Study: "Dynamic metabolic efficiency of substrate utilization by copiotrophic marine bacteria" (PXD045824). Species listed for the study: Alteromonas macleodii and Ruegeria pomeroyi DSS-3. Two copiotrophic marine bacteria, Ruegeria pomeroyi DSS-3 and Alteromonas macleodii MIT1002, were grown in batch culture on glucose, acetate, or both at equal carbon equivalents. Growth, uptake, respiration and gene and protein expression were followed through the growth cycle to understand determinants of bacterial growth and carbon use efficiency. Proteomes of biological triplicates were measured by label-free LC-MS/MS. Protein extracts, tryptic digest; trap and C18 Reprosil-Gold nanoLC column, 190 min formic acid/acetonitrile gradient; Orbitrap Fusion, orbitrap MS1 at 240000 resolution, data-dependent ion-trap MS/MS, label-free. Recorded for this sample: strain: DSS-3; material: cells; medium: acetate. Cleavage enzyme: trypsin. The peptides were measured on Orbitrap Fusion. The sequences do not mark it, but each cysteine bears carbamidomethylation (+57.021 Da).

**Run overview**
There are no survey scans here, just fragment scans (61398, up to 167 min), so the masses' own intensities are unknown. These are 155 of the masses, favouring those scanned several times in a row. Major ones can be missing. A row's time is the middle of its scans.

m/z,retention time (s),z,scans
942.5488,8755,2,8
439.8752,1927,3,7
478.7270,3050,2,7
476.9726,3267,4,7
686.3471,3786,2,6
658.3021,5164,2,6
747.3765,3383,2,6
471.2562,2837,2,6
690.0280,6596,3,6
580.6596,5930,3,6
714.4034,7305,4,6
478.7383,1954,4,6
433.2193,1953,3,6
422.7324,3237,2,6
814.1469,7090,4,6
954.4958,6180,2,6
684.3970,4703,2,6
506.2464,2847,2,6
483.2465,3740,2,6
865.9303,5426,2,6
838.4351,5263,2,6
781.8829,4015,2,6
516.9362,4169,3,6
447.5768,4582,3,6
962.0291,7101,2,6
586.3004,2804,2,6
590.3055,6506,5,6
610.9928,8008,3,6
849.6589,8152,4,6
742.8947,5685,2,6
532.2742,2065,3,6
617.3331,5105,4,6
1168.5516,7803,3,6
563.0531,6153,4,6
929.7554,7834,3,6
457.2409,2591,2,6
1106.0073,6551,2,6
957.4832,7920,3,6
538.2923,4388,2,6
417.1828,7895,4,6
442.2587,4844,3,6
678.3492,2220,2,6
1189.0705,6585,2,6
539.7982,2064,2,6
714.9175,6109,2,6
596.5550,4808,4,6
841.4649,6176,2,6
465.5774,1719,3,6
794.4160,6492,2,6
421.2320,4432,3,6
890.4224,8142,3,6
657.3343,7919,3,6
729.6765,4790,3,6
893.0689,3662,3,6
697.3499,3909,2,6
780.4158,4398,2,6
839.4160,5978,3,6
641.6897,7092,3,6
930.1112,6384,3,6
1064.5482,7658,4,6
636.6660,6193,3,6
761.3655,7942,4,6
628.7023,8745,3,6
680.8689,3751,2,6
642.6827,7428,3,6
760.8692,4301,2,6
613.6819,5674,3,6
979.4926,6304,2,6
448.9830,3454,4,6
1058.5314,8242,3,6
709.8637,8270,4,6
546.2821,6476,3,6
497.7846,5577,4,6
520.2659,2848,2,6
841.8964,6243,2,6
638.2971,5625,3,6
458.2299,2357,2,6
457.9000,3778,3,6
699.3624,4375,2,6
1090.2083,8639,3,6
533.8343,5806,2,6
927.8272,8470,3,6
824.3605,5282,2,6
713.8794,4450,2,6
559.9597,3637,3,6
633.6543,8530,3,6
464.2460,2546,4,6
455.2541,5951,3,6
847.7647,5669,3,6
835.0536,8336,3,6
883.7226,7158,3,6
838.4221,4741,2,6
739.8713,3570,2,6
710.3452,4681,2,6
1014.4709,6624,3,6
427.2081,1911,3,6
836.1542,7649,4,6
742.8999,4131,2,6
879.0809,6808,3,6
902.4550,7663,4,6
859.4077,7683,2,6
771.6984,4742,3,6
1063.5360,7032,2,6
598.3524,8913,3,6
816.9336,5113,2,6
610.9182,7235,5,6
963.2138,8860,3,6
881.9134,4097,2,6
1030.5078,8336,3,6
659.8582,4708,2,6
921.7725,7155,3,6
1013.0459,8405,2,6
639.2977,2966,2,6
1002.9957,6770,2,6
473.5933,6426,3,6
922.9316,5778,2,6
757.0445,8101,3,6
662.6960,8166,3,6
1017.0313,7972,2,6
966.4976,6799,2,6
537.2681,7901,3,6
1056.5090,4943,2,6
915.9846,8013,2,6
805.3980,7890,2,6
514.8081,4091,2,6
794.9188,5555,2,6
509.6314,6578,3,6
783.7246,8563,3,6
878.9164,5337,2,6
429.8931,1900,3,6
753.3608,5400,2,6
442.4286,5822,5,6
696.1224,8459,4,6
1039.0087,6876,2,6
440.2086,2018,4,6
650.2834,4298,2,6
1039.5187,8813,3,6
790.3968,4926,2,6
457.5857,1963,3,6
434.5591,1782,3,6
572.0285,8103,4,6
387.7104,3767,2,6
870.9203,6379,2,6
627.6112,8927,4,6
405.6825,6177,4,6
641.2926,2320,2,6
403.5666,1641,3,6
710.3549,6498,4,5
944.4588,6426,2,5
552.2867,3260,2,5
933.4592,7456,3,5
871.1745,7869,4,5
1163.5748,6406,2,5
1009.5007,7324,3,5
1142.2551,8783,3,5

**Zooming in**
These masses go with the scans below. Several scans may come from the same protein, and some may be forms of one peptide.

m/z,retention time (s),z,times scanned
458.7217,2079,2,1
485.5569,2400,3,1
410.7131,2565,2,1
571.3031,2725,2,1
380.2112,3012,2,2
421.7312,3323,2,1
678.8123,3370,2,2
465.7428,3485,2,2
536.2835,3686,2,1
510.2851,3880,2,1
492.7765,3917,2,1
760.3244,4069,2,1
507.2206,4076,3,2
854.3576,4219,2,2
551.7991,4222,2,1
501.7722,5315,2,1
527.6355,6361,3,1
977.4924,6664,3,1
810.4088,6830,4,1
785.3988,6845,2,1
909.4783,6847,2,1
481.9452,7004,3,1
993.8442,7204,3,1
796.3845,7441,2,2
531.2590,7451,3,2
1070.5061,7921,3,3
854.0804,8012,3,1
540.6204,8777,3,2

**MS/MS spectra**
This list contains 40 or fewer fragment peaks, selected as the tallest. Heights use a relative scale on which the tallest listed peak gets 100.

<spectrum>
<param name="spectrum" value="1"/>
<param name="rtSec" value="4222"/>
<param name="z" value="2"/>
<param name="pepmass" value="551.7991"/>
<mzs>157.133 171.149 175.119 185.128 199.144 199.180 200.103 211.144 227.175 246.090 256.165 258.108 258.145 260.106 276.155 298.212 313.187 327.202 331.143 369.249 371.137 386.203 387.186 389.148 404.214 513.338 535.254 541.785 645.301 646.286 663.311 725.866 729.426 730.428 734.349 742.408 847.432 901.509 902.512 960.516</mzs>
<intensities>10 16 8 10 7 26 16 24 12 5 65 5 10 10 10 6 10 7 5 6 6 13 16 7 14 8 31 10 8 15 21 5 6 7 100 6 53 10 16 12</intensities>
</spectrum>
Peak annotations:
internal AL-CO	157.133
internal AL	185.128
internal LL-CO	199.180
internal AQ	200.103
internal LL	227.175
b3	256.165
internal QE	258.108
y2-H2O	258.145
internal QM	260.106
y2	276.155
internal ALL	298.212
internal LAQ	313.187
internal AQM	331.143
b4	369.249
internal MQE-H2O	371.137
y3-H2O	386.203
y3-NH3	387.186
internal MQE	389.148
y3	404.214
y4	535.254
y5-H2O	645.301
y5-NH3	646.286
y5	663.311
y6	734.349
y7	847.432
y8	960.516
Ranked matches:
#1 AALLAQMQEK, probability 0.99
Source protein: Endolytic murein transglycosylase (mltG, Q5LR61)

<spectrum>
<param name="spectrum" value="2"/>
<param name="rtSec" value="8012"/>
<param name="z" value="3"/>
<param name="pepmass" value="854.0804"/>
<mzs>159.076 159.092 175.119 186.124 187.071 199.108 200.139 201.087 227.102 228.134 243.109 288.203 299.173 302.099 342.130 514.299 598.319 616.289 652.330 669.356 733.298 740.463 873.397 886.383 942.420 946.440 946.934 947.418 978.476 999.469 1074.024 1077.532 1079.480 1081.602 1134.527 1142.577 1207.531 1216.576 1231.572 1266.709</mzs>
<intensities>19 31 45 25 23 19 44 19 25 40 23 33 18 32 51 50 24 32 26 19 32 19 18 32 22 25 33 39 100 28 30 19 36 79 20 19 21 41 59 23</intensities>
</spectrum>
Peak annotations: nothing assigned
Ranked matches: not identified

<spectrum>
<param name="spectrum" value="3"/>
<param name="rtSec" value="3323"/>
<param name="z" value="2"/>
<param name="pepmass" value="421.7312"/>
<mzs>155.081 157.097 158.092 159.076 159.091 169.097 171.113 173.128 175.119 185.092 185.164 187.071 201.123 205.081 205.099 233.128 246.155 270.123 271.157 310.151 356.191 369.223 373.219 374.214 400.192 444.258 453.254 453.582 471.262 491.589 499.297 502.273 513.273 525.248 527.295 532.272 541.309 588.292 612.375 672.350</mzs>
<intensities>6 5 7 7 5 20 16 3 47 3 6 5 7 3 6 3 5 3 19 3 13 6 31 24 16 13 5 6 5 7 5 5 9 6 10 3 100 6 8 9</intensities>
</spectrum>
Peak annotations:
y1-NH3	158.092
internal PA	169.097
b2	171.113
y1	175.119
y5++	271.157
y3-NH3	356.191
y3	373.219
y4	444.258
y5	541.309
y6	672.350
Ranked matches:
#1 GLMPAPTR, probability 0.99
Source protein: Fatty oxidation complex, alpha subunit (fabJ-2, Q5LKF7)

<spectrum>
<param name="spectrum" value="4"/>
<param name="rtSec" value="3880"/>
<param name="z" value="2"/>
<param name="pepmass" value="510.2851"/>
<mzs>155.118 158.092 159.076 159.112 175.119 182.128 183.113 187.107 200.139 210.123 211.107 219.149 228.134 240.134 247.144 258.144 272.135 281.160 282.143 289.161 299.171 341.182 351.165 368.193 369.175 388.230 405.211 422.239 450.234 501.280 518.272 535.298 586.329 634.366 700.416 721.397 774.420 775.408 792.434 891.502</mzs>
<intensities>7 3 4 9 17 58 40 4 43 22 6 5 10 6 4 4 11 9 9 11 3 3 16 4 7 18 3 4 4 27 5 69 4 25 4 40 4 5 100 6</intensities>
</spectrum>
Peak annotations:
y1-NH3	158.092
internal AS	159.076
internal SV-CO	159.112
y1	175.119
internal SV	187.107
a2	200.139
b2-H2O	210.123
b2-NH3	211.107
internal VF-CO	219.149
b2	228.134
internal VAS-H2O	240.134
internal VF	247.144
internal VAS	258.144
y2-NH3	272.135
b3-H2O	281.160
b3-NH3	282.143
y2	289.161
b3	299.171
b4-H2O	368.193
b4-NH3	369.175
y3	388.230
internal ASVF	405.211
precursor-H2O++	501.280
y4-NH3	518.272
y4	535.298
y5	634.366
y6	721.397
y7-H2O	774.420
y7-NH3	775.408
y7	792.434
y8	891.502
Ranked matches:
#1 QVASVFVNR, probability 0.99
Source protein: Endolytic murein transglycosylase (mltG, Q5LR61)

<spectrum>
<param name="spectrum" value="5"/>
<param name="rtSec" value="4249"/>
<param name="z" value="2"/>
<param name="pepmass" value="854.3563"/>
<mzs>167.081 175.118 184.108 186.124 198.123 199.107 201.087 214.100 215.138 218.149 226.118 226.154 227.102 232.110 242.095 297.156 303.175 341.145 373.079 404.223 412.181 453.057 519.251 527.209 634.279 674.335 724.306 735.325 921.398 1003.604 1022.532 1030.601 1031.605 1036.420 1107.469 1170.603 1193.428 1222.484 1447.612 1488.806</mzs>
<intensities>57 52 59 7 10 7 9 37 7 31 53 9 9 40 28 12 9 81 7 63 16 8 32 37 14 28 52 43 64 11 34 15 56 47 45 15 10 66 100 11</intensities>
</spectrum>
Peak annotations: nothing assigned
Ranked matches: no peptide assigned
Some peaks fit a peptide that may have been co-isolated: QMPQDADWTDDTGAR/2 at m/z 853.86, with y1 175.118, y3 303.175, y4 404.223, y5 519.251, y6 634.279, y7 735.325, y10 1107.469, y13 1447.612

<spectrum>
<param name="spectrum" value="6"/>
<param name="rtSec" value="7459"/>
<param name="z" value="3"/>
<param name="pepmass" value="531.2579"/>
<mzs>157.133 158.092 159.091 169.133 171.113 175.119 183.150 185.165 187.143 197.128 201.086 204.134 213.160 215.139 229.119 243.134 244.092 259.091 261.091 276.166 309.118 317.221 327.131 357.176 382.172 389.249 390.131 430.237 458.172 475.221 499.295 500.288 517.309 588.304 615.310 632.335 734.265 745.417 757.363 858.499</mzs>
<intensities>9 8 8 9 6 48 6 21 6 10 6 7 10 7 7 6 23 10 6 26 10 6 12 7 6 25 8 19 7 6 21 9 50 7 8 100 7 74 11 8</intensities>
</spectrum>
Peak annotations:
y1-NH3	158.092
y1	175.119
internal IT-CO	187.143
internal IT-H2O	197.128
internal IT	215.139
internal ID	229.119
internal EI	243.134
internal DQ	244.092
internal EE	259.091
internal ME	261.091
y2	276.166
b4-H2O	327.131
internal IDQ	357.176
y3	389.249
internal MEE	390.131
b5-H2O	458.172
y4-H2O	499.295
y4	517.309
y5-NH3	615.310
y5	632.335
b7	734.265
y6	745.417
y7	858.499
Ranked matches:
#1 EGASMEEIIDQITR, probability 0.99
Source protein: Endolytic murein transglycosylase (mltG, Q5LR61)

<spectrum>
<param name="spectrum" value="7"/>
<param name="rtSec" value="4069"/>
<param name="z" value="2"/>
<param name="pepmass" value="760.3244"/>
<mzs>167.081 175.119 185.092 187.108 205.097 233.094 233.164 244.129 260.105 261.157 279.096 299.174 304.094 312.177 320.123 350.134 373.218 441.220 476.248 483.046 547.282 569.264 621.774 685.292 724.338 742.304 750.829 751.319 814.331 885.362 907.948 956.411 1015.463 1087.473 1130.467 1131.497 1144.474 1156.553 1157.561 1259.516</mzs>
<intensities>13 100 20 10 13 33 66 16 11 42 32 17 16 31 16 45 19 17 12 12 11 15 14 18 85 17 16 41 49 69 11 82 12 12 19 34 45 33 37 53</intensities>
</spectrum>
Peak annotations:
y1	175.119
a2	233.164
internal GMA	260.105
b2	261.157
internal DGM	304.094
y2	312.177
internal FDG	320.123
y3	441.220
y5	685.292
precursor-H2O++	751.319
y6	814.331
y7	885.362
y8	956.411
y10	1144.474
y11	1259.516
Ranked matches:
#1 LFDGMAAEEDEHR, probability 0.99
Source protein: Rubrerythrin diiron-binding domain-containing protein (SPO3842, Q5LLS9)

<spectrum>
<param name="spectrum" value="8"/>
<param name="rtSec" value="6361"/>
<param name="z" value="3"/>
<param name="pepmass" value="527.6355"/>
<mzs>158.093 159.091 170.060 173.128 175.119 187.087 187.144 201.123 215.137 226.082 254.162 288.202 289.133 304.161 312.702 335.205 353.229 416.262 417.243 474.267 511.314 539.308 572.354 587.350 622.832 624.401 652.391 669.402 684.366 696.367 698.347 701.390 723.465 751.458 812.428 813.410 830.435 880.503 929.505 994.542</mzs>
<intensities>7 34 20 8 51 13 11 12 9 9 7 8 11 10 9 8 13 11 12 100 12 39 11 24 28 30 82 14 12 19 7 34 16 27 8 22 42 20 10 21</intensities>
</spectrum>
Peak annotations:
y1-NH3	158.093
W immonium	159.091
y1	175.119
b2	254.162
y2	304.161
b3	353.229
y3	417.243
y4	474.267
a4	511.314
b4	539.308
y5	587.350
a5	624.401
b5	652.391
y6-NH3	684.366
y6	701.390
a6	723.465
b6	751.458
y7-H2O	812.428
y7-NH3	813.410
y7	830.435
b7	880.503
y8	929.505
b8	994.542
Ranked matches:
#1 RPVWLVENLGIER, probability 0.99
Source protein: Rubrerythrin diiron-binding domain-containing protein (SPO3842, Q5LLS9)

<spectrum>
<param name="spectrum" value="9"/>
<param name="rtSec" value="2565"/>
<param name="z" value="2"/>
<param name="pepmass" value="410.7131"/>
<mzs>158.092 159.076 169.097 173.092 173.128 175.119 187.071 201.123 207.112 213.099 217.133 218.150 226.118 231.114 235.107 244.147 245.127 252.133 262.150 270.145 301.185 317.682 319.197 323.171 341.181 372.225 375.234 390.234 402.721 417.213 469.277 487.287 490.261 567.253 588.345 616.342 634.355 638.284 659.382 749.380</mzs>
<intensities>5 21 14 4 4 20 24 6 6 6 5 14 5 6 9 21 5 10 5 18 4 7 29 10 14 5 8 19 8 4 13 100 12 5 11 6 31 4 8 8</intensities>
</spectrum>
Peak annotations:
a2	159.076
internal PA	169.097
internal AT	173.092
b2	187.071
y2-NH3	201.123
internal FP-CO	217.133
y2	218.150
y5++	244.147
internal FP	245.127
internal PAT-H2O	252.133
internal PAT	270.145
y3-H2O	301.185
y6++	317.682
y3	319.197
internal PATA	341.181
y4-H2O	372.225
y4	390.234
internal FPAT	417.213
y5-H2O	469.277
y5	487.287
y6-H2O	616.342
y6	634.355
y7	749.380
Ranked matches:
#1 ADFPATAK, probability 0.99
Source protein: Rubrerythrin diiron-binding domain-containing protein (SPO3842, Q5LLS9)
Apparently also in the isolation window: AGHTEAAVDISR/3 at m/z 409.54, with y1 175.119, y2 262.150, y3 375.234, y4 490.261, b6 567.253, b7 638.284

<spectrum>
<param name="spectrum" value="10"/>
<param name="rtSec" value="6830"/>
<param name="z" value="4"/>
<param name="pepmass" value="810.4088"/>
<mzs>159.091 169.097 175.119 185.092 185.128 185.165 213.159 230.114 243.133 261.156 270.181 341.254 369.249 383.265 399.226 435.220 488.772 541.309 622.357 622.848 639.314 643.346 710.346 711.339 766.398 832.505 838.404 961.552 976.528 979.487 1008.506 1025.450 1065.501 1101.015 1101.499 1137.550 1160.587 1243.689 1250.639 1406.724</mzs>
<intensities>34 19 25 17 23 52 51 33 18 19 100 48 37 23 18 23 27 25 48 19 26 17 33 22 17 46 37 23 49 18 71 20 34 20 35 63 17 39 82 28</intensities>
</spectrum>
Peak annotations:
W immonium	159.091
b2	169.097
y1	175.119
y8++	488.772
y11++	622.357
y6	766.398
y8	976.528
b27+++	979.487
y11	1243.689
Ranked matches:
#1 APSFTPNTESPEHVAMLWPGLPLHTQPQR, probability 0.60
Source protein: Flagellar L-ring protein (flgH, Q5LWX7), if the peptide is right
Apparently also in the isolation window: VLGVLEGIQAGFSSGGK/2 at m/z 809.94, with b2 213.159, y3 261.156, b3 270.181, b4 369.249, y5 435.220, y7 639.314, y8 710.346, y9 838.404, y11 1008.506, y12 1137.550, y13 1250.639, y15 1406.724

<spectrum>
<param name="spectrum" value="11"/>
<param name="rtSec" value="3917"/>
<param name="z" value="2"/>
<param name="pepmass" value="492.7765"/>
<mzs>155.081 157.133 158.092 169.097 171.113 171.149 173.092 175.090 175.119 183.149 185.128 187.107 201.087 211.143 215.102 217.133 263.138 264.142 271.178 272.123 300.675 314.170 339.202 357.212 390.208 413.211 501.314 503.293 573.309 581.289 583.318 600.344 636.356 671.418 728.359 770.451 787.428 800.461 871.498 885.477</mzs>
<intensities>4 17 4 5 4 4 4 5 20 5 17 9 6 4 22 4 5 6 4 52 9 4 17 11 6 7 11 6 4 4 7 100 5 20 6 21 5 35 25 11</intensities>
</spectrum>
Peak annotations:
y1-NH3	158.092
internal GL	171.113
y1	175.119
internal LP-CO	183.149
a2	187.107
internal LP	211.143
b2	215.102
b3	272.123
y5++	300.675
internal PLQ	339.202
y3	390.208
y4	503.293
y5-NH3	583.318
y5	600.344
y7	770.451
y8	885.477
Ranked matches:
#1 VDGLPLQSR, probability 0.99
Source protein: Endolytic murein transglycosylase (mltG, Q5LR61)

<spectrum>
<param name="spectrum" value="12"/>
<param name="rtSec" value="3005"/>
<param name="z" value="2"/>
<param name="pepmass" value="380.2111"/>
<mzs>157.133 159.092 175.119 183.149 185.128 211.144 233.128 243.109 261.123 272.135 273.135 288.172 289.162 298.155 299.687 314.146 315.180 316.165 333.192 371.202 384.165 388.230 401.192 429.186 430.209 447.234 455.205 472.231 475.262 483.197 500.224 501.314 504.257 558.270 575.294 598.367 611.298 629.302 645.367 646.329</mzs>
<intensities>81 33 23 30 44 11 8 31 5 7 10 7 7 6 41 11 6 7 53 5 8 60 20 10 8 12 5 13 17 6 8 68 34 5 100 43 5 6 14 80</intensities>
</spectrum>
Peak annotations:
a2	157.133
W immonium	159.092
b2	185.128
internal AGN	243.109
internal AAGN	314.146
y2-H2O	315.180
y2-NH3	316.165
y2	333.192
precursor-H2O++	371.202
internal AGNW	429.186
y3-NH3	430.209
y3	447.234
y4	504.257
y5-NH3	558.270
y5	575.294
y6-NH3	629.302
y6	646.329
Ranked matches:
#1 LAAGNWK, probability 0.90
Source protein: Triosephosphate isomerase (tpiA, Q5LQ75)

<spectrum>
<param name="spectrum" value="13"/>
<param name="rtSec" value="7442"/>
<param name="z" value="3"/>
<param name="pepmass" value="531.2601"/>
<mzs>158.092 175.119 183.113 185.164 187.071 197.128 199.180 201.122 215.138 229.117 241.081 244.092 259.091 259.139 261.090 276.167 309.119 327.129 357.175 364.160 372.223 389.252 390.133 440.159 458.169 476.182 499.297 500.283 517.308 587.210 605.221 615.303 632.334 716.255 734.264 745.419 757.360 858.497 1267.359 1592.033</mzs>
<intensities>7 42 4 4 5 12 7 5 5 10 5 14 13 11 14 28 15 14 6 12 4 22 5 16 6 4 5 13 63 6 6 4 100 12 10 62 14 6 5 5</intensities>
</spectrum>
The same precursor as scan 6 and at about the same time. Recurring here: scan 6's b7, y1, y2, y3, y4, y5, y6 and y7.
Peak annotations:
y1-NH3	158.092
y1	175.119
b2	187.071
internal IT-H2O	197.128
internal ID-CO	201.122
internal IT	215.138
internal ID	229.117
internal EE-H2O	241.081
internal DQ	244.092
internal EE	259.091
y2-NH3	259.139
internal ME	261.090
y2	276.167
b4-H2O	327.129
internal IDQ	357.175
y3-NH3	372.223
y3	389.252
internal MEE	390.133
b5-H2O	458.169
b5	476.182
y4-H2O	499.297
y4-NH3	500.283
y4	517.308
b6-H2O	587.210
b6	605.221
y5-NH3	615.303
y5	632.334
b7-H2O	716.255
b7	734.264
y6	745.419
y7	858.497
Ranked matches:
#1 EGASMEEIIDQITR, probability 0.99
Source protein: Endolytic murein transglycosylase (mltG, Q5LR61)

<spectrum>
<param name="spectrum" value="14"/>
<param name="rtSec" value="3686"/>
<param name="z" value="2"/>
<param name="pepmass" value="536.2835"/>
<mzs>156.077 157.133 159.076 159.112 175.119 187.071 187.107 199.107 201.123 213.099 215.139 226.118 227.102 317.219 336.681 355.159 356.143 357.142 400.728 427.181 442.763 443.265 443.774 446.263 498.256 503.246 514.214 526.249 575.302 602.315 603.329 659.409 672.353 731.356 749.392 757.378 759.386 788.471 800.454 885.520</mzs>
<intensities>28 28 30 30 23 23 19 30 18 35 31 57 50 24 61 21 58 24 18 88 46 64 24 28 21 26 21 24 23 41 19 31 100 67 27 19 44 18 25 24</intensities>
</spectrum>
Peak annotations:
y2-NH3	187.107
y3	317.219
y4	446.263
b5	498.256
Ranked matches:
#1 VATPEQELGK, probability 0.40
Source protein: Phosphoenolpyruvate carboxylase (ppc, A0AB36FV52, Alteromonas macleodii), if the peptide is right
Apparently also in the isolation window: KTGESVELSPEEAVK/3 at m/z 534.94, with b5 503.246, y5 575.302, b6 602.315, y6 672.353, b7 731.356, y7 759.386

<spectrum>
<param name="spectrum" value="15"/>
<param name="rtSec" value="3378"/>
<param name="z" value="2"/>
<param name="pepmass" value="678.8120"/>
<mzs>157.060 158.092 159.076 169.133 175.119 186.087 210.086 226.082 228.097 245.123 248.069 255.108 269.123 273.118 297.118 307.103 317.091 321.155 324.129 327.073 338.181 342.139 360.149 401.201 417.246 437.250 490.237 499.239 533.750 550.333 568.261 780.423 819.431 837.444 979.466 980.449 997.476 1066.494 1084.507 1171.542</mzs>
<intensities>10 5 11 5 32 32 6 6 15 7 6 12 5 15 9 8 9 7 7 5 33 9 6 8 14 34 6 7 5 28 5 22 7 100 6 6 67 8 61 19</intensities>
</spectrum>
Peak annotations:
a3	158.092
internal AS	159.076
y1	175.119
b3	186.087
a4	245.123
internal SC	248.069
b4-H2O	255.108
b4	273.118
y2-NH3	321.155
y2	338.181
b5-H2O	342.139
b5	360.149
internal GTEI	401.201
y3	437.250
y8-H2O++	490.237
y8++	499.239
y9-H2O++	533.750
y4	550.333
y6	780.423
y7-H2O	819.431
y7	837.444
y8-H2O	979.466
y8-NH3	980.449
y8	997.476
y9-H2O	1066.494
y9	1084.507
y10	1171.542
Ranked matches:
#1 GGASSCGTEIVYR, probability 0.99
Source protein: Endolytic murein transglycosylase (mltG, Q5LR61)

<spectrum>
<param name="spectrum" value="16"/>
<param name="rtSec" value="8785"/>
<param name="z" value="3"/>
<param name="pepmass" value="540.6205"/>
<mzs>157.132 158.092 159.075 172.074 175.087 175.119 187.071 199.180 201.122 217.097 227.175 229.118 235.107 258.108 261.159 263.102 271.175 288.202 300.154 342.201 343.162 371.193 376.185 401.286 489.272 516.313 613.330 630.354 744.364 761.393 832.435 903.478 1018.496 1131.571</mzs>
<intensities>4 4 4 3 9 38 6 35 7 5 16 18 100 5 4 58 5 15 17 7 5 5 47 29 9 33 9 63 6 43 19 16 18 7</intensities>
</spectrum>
Peak annotations: nothing assigned
Ranked matches: no confident match

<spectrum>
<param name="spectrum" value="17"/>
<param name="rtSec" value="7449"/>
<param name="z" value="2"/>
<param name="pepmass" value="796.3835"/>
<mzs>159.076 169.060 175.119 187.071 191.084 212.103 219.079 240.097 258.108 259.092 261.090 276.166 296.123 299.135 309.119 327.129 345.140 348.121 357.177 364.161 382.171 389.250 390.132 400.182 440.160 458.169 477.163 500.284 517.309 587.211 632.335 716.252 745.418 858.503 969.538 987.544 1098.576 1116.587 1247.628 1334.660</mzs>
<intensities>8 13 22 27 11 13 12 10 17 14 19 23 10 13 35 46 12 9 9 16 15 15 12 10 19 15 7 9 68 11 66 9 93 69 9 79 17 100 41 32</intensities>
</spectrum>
Same neutral mass as scan 6, in a different charge state and at about the same time. Shared peaks include scan 6's y1, y2, y3, y4, y5, y6 and y7.
Peak annotations:
a2	159.076
b2-H2O	169.060
y1	175.119
b2	187.071
internal SM-CO	191.084
internal SM	219.079
b3-H2O	240.097
b3	258.108
internal EE	259.092
internal ME	261.090
y2	276.166
b4-H2O	327.129
b4	345.140
internal SME	348.121
internal IDQ	357.177
y3	389.250
internal MEE	390.132
b5-H2O	458.169
internal SMEE	477.163
y4-NH3	500.284
y4	517.309
b6-H2O	587.211
y5	632.335
b7-H2O	716.252
y6	745.418
y7	858.503
y8-H2O	969.538
y8	987.544
y9-H2O	1098.576
y9	1116.587
y10	1247.628
y11	1334.660
Ranked matches:
#1 EGASMEEIIDQITR, probability 0.99
Source protein: Endolytic murein transglycosylase (mltG, Q5LR61)

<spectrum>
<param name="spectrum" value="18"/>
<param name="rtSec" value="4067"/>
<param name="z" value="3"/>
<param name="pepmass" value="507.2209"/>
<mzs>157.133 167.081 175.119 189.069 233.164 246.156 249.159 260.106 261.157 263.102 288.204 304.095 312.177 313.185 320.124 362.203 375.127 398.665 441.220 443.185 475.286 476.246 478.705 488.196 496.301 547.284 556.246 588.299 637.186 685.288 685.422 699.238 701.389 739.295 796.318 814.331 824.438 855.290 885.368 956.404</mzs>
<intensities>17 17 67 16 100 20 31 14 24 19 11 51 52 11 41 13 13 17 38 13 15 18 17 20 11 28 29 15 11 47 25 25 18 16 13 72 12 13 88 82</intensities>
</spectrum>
Same neutral mass as scan 7, in a different charge state and at about the same time. Shared peaks include that scan's b2, y1, y2, y3, y5, y6, y7 and y8.
Peak annotations:
y1	175.119
internal GM	189.069
a2	233.164
internal GMA	260.106
b2	261.157
internal FD	263.102
internal DGM	304.095
y2	312.177
internal FDG	320.124
y6-H2O++	398.665
y3	441.220
y7++	443.185
y8++	478.705
y4	556.246
y5	685.288
y6-H2O	796.318
y6	814.331
y7	885.368
y8	956.404
Ranked matches:
#1 LFDGMAAEEDEHR, probability 0.99
Source protein: Rubrerythrin diiron-binding domain-containing protein (SPO3842, Q5LLS9)

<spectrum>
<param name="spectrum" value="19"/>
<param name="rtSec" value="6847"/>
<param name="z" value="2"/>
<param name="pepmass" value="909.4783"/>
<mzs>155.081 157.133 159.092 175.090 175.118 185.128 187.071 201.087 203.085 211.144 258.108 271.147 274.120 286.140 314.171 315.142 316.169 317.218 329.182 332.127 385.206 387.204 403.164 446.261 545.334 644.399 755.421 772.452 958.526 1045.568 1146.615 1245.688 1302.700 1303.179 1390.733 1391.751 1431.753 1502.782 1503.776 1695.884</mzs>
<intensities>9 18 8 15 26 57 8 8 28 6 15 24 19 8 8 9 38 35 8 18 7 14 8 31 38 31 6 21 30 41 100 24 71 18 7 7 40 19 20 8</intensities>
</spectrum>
Peak annotations:
a2	157.133
W immonium	159.092
internal AM-CO	175.090
b2	185.128
internal EG	187.071
internal AE	201.087
internal AM	203.085
internal AEG	258.108
internal SW	274.120
internal EGV	286.140
internal WQ	315.142
b3	316.169
y3	317.218
internal MAE	332.127
internal VVEG	385.206
b4	387.204
internal AMAE	403.164
y4	446.261
y5	545.334
y6	644.399
y7-NH3	755.421
y7	772.452
y8	958.526
y9	1045.568
y10	1146.615
y11	1245.688
y12	1302.700
y13	1431.753
y14	1502.782
y14 M+1	1503.776
Ranked matches:
#1 LAMAEGVTSWQVVEGLK, probability 0.99
Source protein: Endolytic murein transglycosylase (mltG, Q5LR61)

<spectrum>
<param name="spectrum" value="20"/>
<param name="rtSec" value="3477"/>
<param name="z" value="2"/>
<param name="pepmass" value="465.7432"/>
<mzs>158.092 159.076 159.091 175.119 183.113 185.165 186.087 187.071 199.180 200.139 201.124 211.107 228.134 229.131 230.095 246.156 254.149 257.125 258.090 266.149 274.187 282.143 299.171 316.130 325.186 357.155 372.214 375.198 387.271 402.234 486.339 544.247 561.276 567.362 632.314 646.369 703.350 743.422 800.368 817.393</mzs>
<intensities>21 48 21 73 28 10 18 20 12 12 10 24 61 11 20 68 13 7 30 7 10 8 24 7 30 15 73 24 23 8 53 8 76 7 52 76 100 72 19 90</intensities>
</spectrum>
Peak annotations:
y1-NH3	158.092
W immonium	159.091
y1	175.119
internal NA	186.087
a2	200.139
b2-NH3	211.107
b2	228.134
y2-NH3	229.131
y2	246.156
internal NAA	257.125
b3-NH3	282.143
b3	299.171
internal WE	316.130
y3	375.198
y4-NH3	544.247
y4	561.276
y5	632.314
y6	703.350
y7-NH3	800.368
y7	817.393
Ranked matches:
#1 INAAWEAR, probability 0.99
Source protein: Endolytic murein transglycosylase (mltG, Q5LR61)

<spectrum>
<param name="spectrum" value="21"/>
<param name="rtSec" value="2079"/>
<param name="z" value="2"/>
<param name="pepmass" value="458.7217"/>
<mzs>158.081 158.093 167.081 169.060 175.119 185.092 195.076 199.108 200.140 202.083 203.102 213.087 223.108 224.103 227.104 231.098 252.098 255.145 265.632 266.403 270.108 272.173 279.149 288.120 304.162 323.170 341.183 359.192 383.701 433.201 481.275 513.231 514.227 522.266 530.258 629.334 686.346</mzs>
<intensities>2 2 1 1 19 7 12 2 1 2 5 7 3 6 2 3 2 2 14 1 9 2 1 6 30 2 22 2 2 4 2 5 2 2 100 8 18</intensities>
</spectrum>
Peak annotations:
y1-NH3	158.093
y1	175.119
internal PE-CO	199.108
a2	203.102
b2-H2O	213.087
internal PE	227.104
b2	231.098
y4++	265.632
b3-H2O	270.108
b3	288.120
y2	304.162
y3	433.201
y4-NH3	513.231
y4	530.258
y5	629.334
y6	686.346
Ranked matches:
#1 ETGVPEER, probability 0.99
Source protein: Endolytic murein transglycosylase (mltG, Q5LR61)

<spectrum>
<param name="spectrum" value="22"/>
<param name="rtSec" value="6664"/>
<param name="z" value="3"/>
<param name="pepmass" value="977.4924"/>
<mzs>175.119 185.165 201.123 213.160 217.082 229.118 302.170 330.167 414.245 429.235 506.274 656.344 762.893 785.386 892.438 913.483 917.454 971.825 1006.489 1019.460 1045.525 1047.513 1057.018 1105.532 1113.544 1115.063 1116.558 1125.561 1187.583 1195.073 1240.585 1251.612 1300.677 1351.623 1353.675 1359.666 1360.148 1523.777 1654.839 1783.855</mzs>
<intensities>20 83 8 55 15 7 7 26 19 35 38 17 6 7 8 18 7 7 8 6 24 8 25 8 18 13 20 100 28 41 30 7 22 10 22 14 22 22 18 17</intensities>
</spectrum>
Peak annotations:
y1	175.119
a2	185.165
internal VT	201.123
b2	213.160
internal TD	217.082
internal DI	229.118
internal TDI	330.167
y4	414.245
b4	429.235
y6	656.344
y7	785.386
y16++	892.438
y8	913.483
precursor-NH3+++	971.825
y19-H2O++	1047.513
y20++	1113.544
y10	1125.561
y21++	1195.073
y11	1240.585
y22++	1251.612
y12	1353.675
y24++	1359.666
y14	1523.777
y15	1654.839
y16	1783.855
Ranked matches:
#1 LVTDIYNTQVEMGLLDPDKEQNPAAR, probability 0.99
Source protein: Fatty oxidation complex, alpha subunit (fabJ-2, Q5LKF7)

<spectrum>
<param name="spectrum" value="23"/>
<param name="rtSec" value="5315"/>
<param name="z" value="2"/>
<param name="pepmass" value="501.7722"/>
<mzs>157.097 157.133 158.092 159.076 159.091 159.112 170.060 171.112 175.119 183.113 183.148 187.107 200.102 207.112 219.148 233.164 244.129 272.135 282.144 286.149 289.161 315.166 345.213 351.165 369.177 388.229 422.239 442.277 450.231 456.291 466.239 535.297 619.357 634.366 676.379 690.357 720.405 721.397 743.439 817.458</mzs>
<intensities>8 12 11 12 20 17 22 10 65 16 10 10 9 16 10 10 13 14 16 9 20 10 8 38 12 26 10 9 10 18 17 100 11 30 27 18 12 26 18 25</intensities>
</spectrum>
Relative to scan 4, the neutral mass is about 17.03 Da lighter. Shared peaks include scan 4's y1, y2, y3, y4, y5 and y6. Shifted by that mass: scan 4's b3 to 282.144.
Peak annotations:
y1-NH3	158.092
internal AS	159.076
internal SV-CO	159.112
internal VA	171.112
y1	175.119
a2	183.113
internal SV	187.107
y2-NH3	272.135
b3	282.144
y2	289.161
b4-H2O	351.165
b4	369.177
y3	388.229
b5-H2O	450.231
y4	535.297
y5	634.366
y6	721.397
Ranked matches:
#1 [-17.0265]-QVASVFVNR, probability 0.99
Source protein: Endolytic murein transglycosylase (mltG, Q5LR61)
Apparently also in the isolation window: WPTYPALR/2 at m/z 502.27, with y4 456.291, y5 619.357, y6 720.405, y7 817.458

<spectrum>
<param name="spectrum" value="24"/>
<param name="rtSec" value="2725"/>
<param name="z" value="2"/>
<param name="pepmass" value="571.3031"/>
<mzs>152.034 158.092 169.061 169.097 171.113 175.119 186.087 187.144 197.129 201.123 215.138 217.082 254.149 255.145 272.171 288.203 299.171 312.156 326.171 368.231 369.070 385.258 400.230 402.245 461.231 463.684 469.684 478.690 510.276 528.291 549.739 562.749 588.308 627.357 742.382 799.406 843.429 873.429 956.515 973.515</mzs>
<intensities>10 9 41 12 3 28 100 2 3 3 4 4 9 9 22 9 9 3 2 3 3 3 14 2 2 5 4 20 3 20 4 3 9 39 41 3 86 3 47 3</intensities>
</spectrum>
Peak annotations:
a2	158.092
b2-NH3	169.061
y1	175.119
b2	186.087
internal IT-CO	187.144
internal IT-H2O	197.129
internal IT	215.138
internal TD	217.082
y2-NH3	255.145
y2	272.171
b3	299.171
y3	400.230
y4-H2O	510.276
y4	528.291
y5	627.357
y7	843.429
y8	956.515
Ranked matches:
#1 GQITDVQQPR, probability 0.99
Source protein: Flagellar L-ring protein (flgH, Q5LWX7)

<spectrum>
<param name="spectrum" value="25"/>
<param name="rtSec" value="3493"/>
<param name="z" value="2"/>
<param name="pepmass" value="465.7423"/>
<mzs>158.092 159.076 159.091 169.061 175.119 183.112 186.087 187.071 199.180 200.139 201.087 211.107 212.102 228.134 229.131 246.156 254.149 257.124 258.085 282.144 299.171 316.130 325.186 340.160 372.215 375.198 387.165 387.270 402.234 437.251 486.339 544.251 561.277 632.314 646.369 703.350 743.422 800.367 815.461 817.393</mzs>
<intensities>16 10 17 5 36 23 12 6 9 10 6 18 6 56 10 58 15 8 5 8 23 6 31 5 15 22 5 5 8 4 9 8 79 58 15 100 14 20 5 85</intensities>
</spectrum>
The same precursor as scan 20 and at about the same time. Shared peaks include scan 20's b3, y1, y2, y3, y4, y5, y6 and y7.
Peak annotations:
y1-NH3	158.092
W immonium	159.091
y1	175.119
internal NA	186.087
a2	200.139
internal EA	201.087
b2-NH3	211.107
b2	228.134
y2-NH3	229.131
y2	246.156
internal NAA	257.124
b3-NH3	282.144
b3	299.171
internal WE	316.130
y3	375.198
internal AWE	387.165
y4-NH3	544.251
y4	561.277
y5	632.314
y6	703.350
y7-NH3	800.367
y7	817.393
Ranked matches:
#1 INAAWEAR, probability 0.99
Source protein: Endolytic murein transglycosylase (mltG, Q5LR61)

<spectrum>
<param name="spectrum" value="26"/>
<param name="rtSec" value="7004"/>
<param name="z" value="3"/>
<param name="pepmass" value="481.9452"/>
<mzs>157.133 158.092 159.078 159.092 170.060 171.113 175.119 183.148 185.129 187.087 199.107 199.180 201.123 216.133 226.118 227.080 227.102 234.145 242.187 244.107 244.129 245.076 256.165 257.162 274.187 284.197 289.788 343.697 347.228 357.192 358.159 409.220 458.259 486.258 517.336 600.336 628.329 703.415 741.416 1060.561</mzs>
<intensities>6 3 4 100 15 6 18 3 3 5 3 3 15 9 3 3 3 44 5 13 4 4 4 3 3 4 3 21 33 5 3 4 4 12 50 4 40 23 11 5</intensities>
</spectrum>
Peak annotations:
internal AL-CO	157.133
W immonium	159.092
internal GI	171.113
internal AL	185.129
internal LS	201.123
y2-H2O	216.133
y2	234.145
internal LK	242.187
internal WG	244.107
internal KD	244.129
internal DE	245.076
b3	256.165
internal GIL	284.197
y6-NH3++	343.697
y3	347.228
internal IWG	357.192
internal DEI	358.159
internal LKDE	486.258
y5	517.336
a6	600.336
b6	628.329
y6	703.415
b7	741.416
y9	1060.561
Ranked matches:
#1 AALKDEIWGILSK, probability 0.99
Source protein: DUF465 domain-containing protein (SPO1089, Q5LUG5)

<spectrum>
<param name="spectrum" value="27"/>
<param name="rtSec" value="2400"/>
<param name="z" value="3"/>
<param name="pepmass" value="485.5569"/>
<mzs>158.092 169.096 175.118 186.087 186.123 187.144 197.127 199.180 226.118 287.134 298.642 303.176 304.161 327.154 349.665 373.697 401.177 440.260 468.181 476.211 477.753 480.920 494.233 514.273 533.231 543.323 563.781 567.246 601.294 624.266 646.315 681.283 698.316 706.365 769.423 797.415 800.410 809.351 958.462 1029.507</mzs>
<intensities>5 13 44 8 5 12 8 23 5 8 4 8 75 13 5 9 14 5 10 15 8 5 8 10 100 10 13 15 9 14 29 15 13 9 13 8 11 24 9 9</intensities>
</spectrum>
Peak annotations:
y1-NH3	158.092
y1	175.118
internal GQ	186.087
y2-NH3	287.134
y2	304.161
y3-H2O	401.177
b5	468.181
y4	476.211
y5	533.231
b6	567.246
b7	624.266
y6	646.315
b8	681.283
b9	809.351
Ranked matches:
#1 GTHGDVGGQLGGDER, probability 0.99
Source protein: T6SS Phospholipase effector Tle1-like catalytic domain-containing protein (SPO3018, Q5LP34)

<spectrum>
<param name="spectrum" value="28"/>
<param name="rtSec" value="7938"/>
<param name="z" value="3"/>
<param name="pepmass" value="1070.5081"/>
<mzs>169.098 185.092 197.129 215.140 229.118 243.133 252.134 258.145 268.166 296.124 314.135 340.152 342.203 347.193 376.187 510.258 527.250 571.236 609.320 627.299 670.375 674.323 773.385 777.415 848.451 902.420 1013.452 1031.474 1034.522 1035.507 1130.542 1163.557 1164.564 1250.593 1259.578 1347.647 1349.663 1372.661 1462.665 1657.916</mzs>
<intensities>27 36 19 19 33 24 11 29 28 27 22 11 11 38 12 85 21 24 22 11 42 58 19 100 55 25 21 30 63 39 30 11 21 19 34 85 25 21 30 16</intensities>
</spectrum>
Peak annotations:
internal PA	169.098
internal PS	185.092
a2	215.140
internal LD	229.118
b2	243.133
y2-H2O	258.145
internal PAV	268.166
internal PSE-H2O	296.124
internal PSE	314.135
b3-H2O	340.152
internal VEL	342.203
y3	347.193
internal FVE	376.187
y4	510.258
internal PATEQ	527.250
internal PSEGEA	571.236
y5	609.320
b6	627.299
y13++	674.323
y7	777.415
y8	848.451
b9-H2O	1013.452
b9	1031.474
y10	1034.522
b10	1130.542
y11	1163.557
y12	1250.593
b11	1259.578
y13	1347.647
b12	1372.661
y14	1462.665
Ranked matches:
#1 ELDPATEQFVELVEFDPSEGEAPAVYAEK, probability 0.99
Source protein: Endolytic murein transglycosylase (mltG, Q5LR61)

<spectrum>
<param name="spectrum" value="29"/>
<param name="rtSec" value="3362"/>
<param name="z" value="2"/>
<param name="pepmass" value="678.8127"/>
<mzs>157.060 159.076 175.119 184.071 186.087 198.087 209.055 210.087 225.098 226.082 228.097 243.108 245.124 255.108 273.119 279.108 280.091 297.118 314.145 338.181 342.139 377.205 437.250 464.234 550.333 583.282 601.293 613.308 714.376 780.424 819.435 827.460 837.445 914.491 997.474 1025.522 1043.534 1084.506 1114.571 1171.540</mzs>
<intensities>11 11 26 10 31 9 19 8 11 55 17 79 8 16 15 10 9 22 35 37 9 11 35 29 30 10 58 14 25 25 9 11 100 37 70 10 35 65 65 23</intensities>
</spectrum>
Same precursor as scan 15 and at about the same time. Recurring here: scan 15's y2, y3, y4, y6, y7, y8, y9 and y10.
Peak annotations:
internal AS	159.076
y1	175.119
b3	186.087
a4	245.124
b4-H2O	255.108
b4	273.119
y2	338.181
b5-H2O	342.139
y3	437.250
y4	550.333
y6	780.424
y7-H2O	819.435
y7	837.445
y8	997.474
y9	1084.506
y10	1171.540
Ranked matches:
#1 GGASSCGTEIVYR, probability 0.99
Source protein: Endolytic murein transglycosylase (mltG, Q5LR61)
Apparently also in the isolation window: NQAESLIHSTEK/2 at m/z 678.84, with b2 243.108, b3 314.145, y3 377.205, y4 464.234, y5 601.293, y6 714.376, y7 827.460, y8 914.491, y9 1043.534, y10 1114.571

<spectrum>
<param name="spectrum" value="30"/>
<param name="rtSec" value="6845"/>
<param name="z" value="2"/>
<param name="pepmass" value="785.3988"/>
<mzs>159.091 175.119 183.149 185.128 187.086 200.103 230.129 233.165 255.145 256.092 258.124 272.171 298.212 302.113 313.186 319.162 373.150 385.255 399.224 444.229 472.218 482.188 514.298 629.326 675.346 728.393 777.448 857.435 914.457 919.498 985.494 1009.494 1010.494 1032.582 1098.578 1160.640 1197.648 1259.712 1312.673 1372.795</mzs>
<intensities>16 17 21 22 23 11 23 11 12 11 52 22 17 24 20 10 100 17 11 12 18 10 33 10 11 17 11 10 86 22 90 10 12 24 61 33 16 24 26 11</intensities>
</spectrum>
Peak annotations:
W immonium	159.091
y1	175.119
internal LA	185.128
a2	230.129
y2-NH3	255.145
b2	258.124
y2	272.171
internal WD	302.113
b3	373.150
y3	385.255
internal DVLA	399.224
b4	472.218
y4	514.298
y5	629.326
y6	728.393
y7	857.435
y8	914.457
y9	985.494
y10	1098.578
y11	1197.648
y12	1312.673
Ranked matches:
#1 AWDVLAGEVDELPR, probability 0.99
Source protein: Endolytic murein transglycosylase (mltG, Q5LR61)

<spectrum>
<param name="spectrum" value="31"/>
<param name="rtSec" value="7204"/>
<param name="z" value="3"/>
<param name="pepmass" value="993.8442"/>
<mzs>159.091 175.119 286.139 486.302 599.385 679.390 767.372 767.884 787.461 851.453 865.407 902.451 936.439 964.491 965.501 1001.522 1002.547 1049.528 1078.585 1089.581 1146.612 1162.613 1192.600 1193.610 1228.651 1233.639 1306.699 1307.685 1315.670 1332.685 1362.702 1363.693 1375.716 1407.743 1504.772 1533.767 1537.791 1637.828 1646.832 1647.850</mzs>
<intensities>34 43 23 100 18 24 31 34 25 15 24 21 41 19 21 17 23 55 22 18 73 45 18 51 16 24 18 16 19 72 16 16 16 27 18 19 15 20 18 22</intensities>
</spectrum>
Peak annotations:
W immonium	159.091
y1	175.119
b3	286.139
y4	486.302
y5	599.385
b15++	767.372
y7	787.461
b8	865.407
b9	936.439
y18++	965.501
y9	1002.547
b10	1049.528
y10	1089.581
y11	1146.612
b11	1162.613
b12	1233.639
y12-NH3	1315.670
y12	1332.685
b13	1362.702
b13 M+1	1363.693
b15	1533.767
b16	1646.832
Ranked matches:
#1 DAVLAEHEALLAENGIWGSNTSTLPITR isolated at M+1, probability 0.99
Source protein: Fatty oxidation complex, alpha subunit (fabJ-2, Q5LKF7)

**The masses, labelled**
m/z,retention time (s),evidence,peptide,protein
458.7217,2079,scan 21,ETGVPEER,mltG
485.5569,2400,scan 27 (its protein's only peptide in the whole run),GTHGDVGGQLGGDER,T6SS Phospholipase effector Tle1-like catalytic domain-containing protein (Q5LP34) (rests on one peptide)
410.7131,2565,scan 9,ADFPATAK,Rubrerythrin diiron-binding domain-containing protein (Q5LLS9)
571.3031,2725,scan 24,GQITDVQQPR,flgH
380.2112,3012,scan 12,LAAGNWK,tpiA
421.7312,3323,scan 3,GLMPAPTR,fabJ-2
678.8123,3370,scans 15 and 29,GGASSCGTEIVYR,mltG
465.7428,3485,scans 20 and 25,INAAWEAR,mltG
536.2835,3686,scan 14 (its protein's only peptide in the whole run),VATPEQELGK (only a guess),"ppc, if the peptide is right (rests on one peptide)"
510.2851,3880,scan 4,QVASVFVNR,mltG
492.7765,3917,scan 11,VDGLPLQSR,mltG
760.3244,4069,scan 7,LFDGMAAEEDEHR,Rubrerythrin diiron-binding domain-containing protein (Q5LLS9)
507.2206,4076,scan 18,LFDGMAAEEDEHR,Rubrerythrin diiron-binding domain-containing protein (Q5LLS9)
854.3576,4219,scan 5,no label,-
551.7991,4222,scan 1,AALLAQMQEK,mltG
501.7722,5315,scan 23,[-17.0265]-QVASVFVNR,mltG
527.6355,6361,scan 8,RPVWLVENLGIER,Rubrerythrin diiron-binding domain-containing protein (Q5LLS9)
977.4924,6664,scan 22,LVTDIYNTQVEMGLLDPDKEQNPAAR,fabJ-2
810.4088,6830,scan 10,APSFTPNTESPEHVAMLWPGLPLHTQPQR (uncertain),"flgH, if the peptide is right"
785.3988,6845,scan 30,AWDVLAGEVDELPR,mltG
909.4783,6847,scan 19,LAMAEGVTSWQVVEGLK,mltG
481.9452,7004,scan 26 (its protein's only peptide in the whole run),AALKDEIWGILSK,DUF465 domain-containing protein (Q5LUG5) (rests on one peptide)
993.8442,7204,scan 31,DAVLAEHEALLAENGIWGSNTSTLPITR isolated at M+1,fabJ-2
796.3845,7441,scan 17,EGASMEEIIDQITR,mltG
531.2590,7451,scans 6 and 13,EGASMEEIIDQITR,mltG
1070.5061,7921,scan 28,ELDPATEQFVELVEFDPSEGEAPAVYAEK,mltG
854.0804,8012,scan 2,no label,-
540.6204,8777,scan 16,no label,-

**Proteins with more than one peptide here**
- Scans 1, 4, 6, 11, 13, 15, 17, 19, 20, 21, 23, 25, 28, 29 and 30: 10 peptides of Endolytic murein transglycosylase (mltG, Q5LR61). These scans cover residues 92-118, 130-158, 168-198, 216-225, 230-246, 259-266 and 268-276 of its 384 residues.
- Scans 3, 22 and 31: 3 peptides of Fatty oxidation complex, alpha subunit (fabJ-2, Q5LKF7). These scans cover residues 247-254, 412-439 and 551-576 of its 714 residues.
- Scans 7, 8, 9 and 18: 3 peptides of Rubrerythrin diiron-binding domain-containing protein (SPO3842, Q5LLS9). These scans cover residues 42-62 and 92-104 of its 324 residues.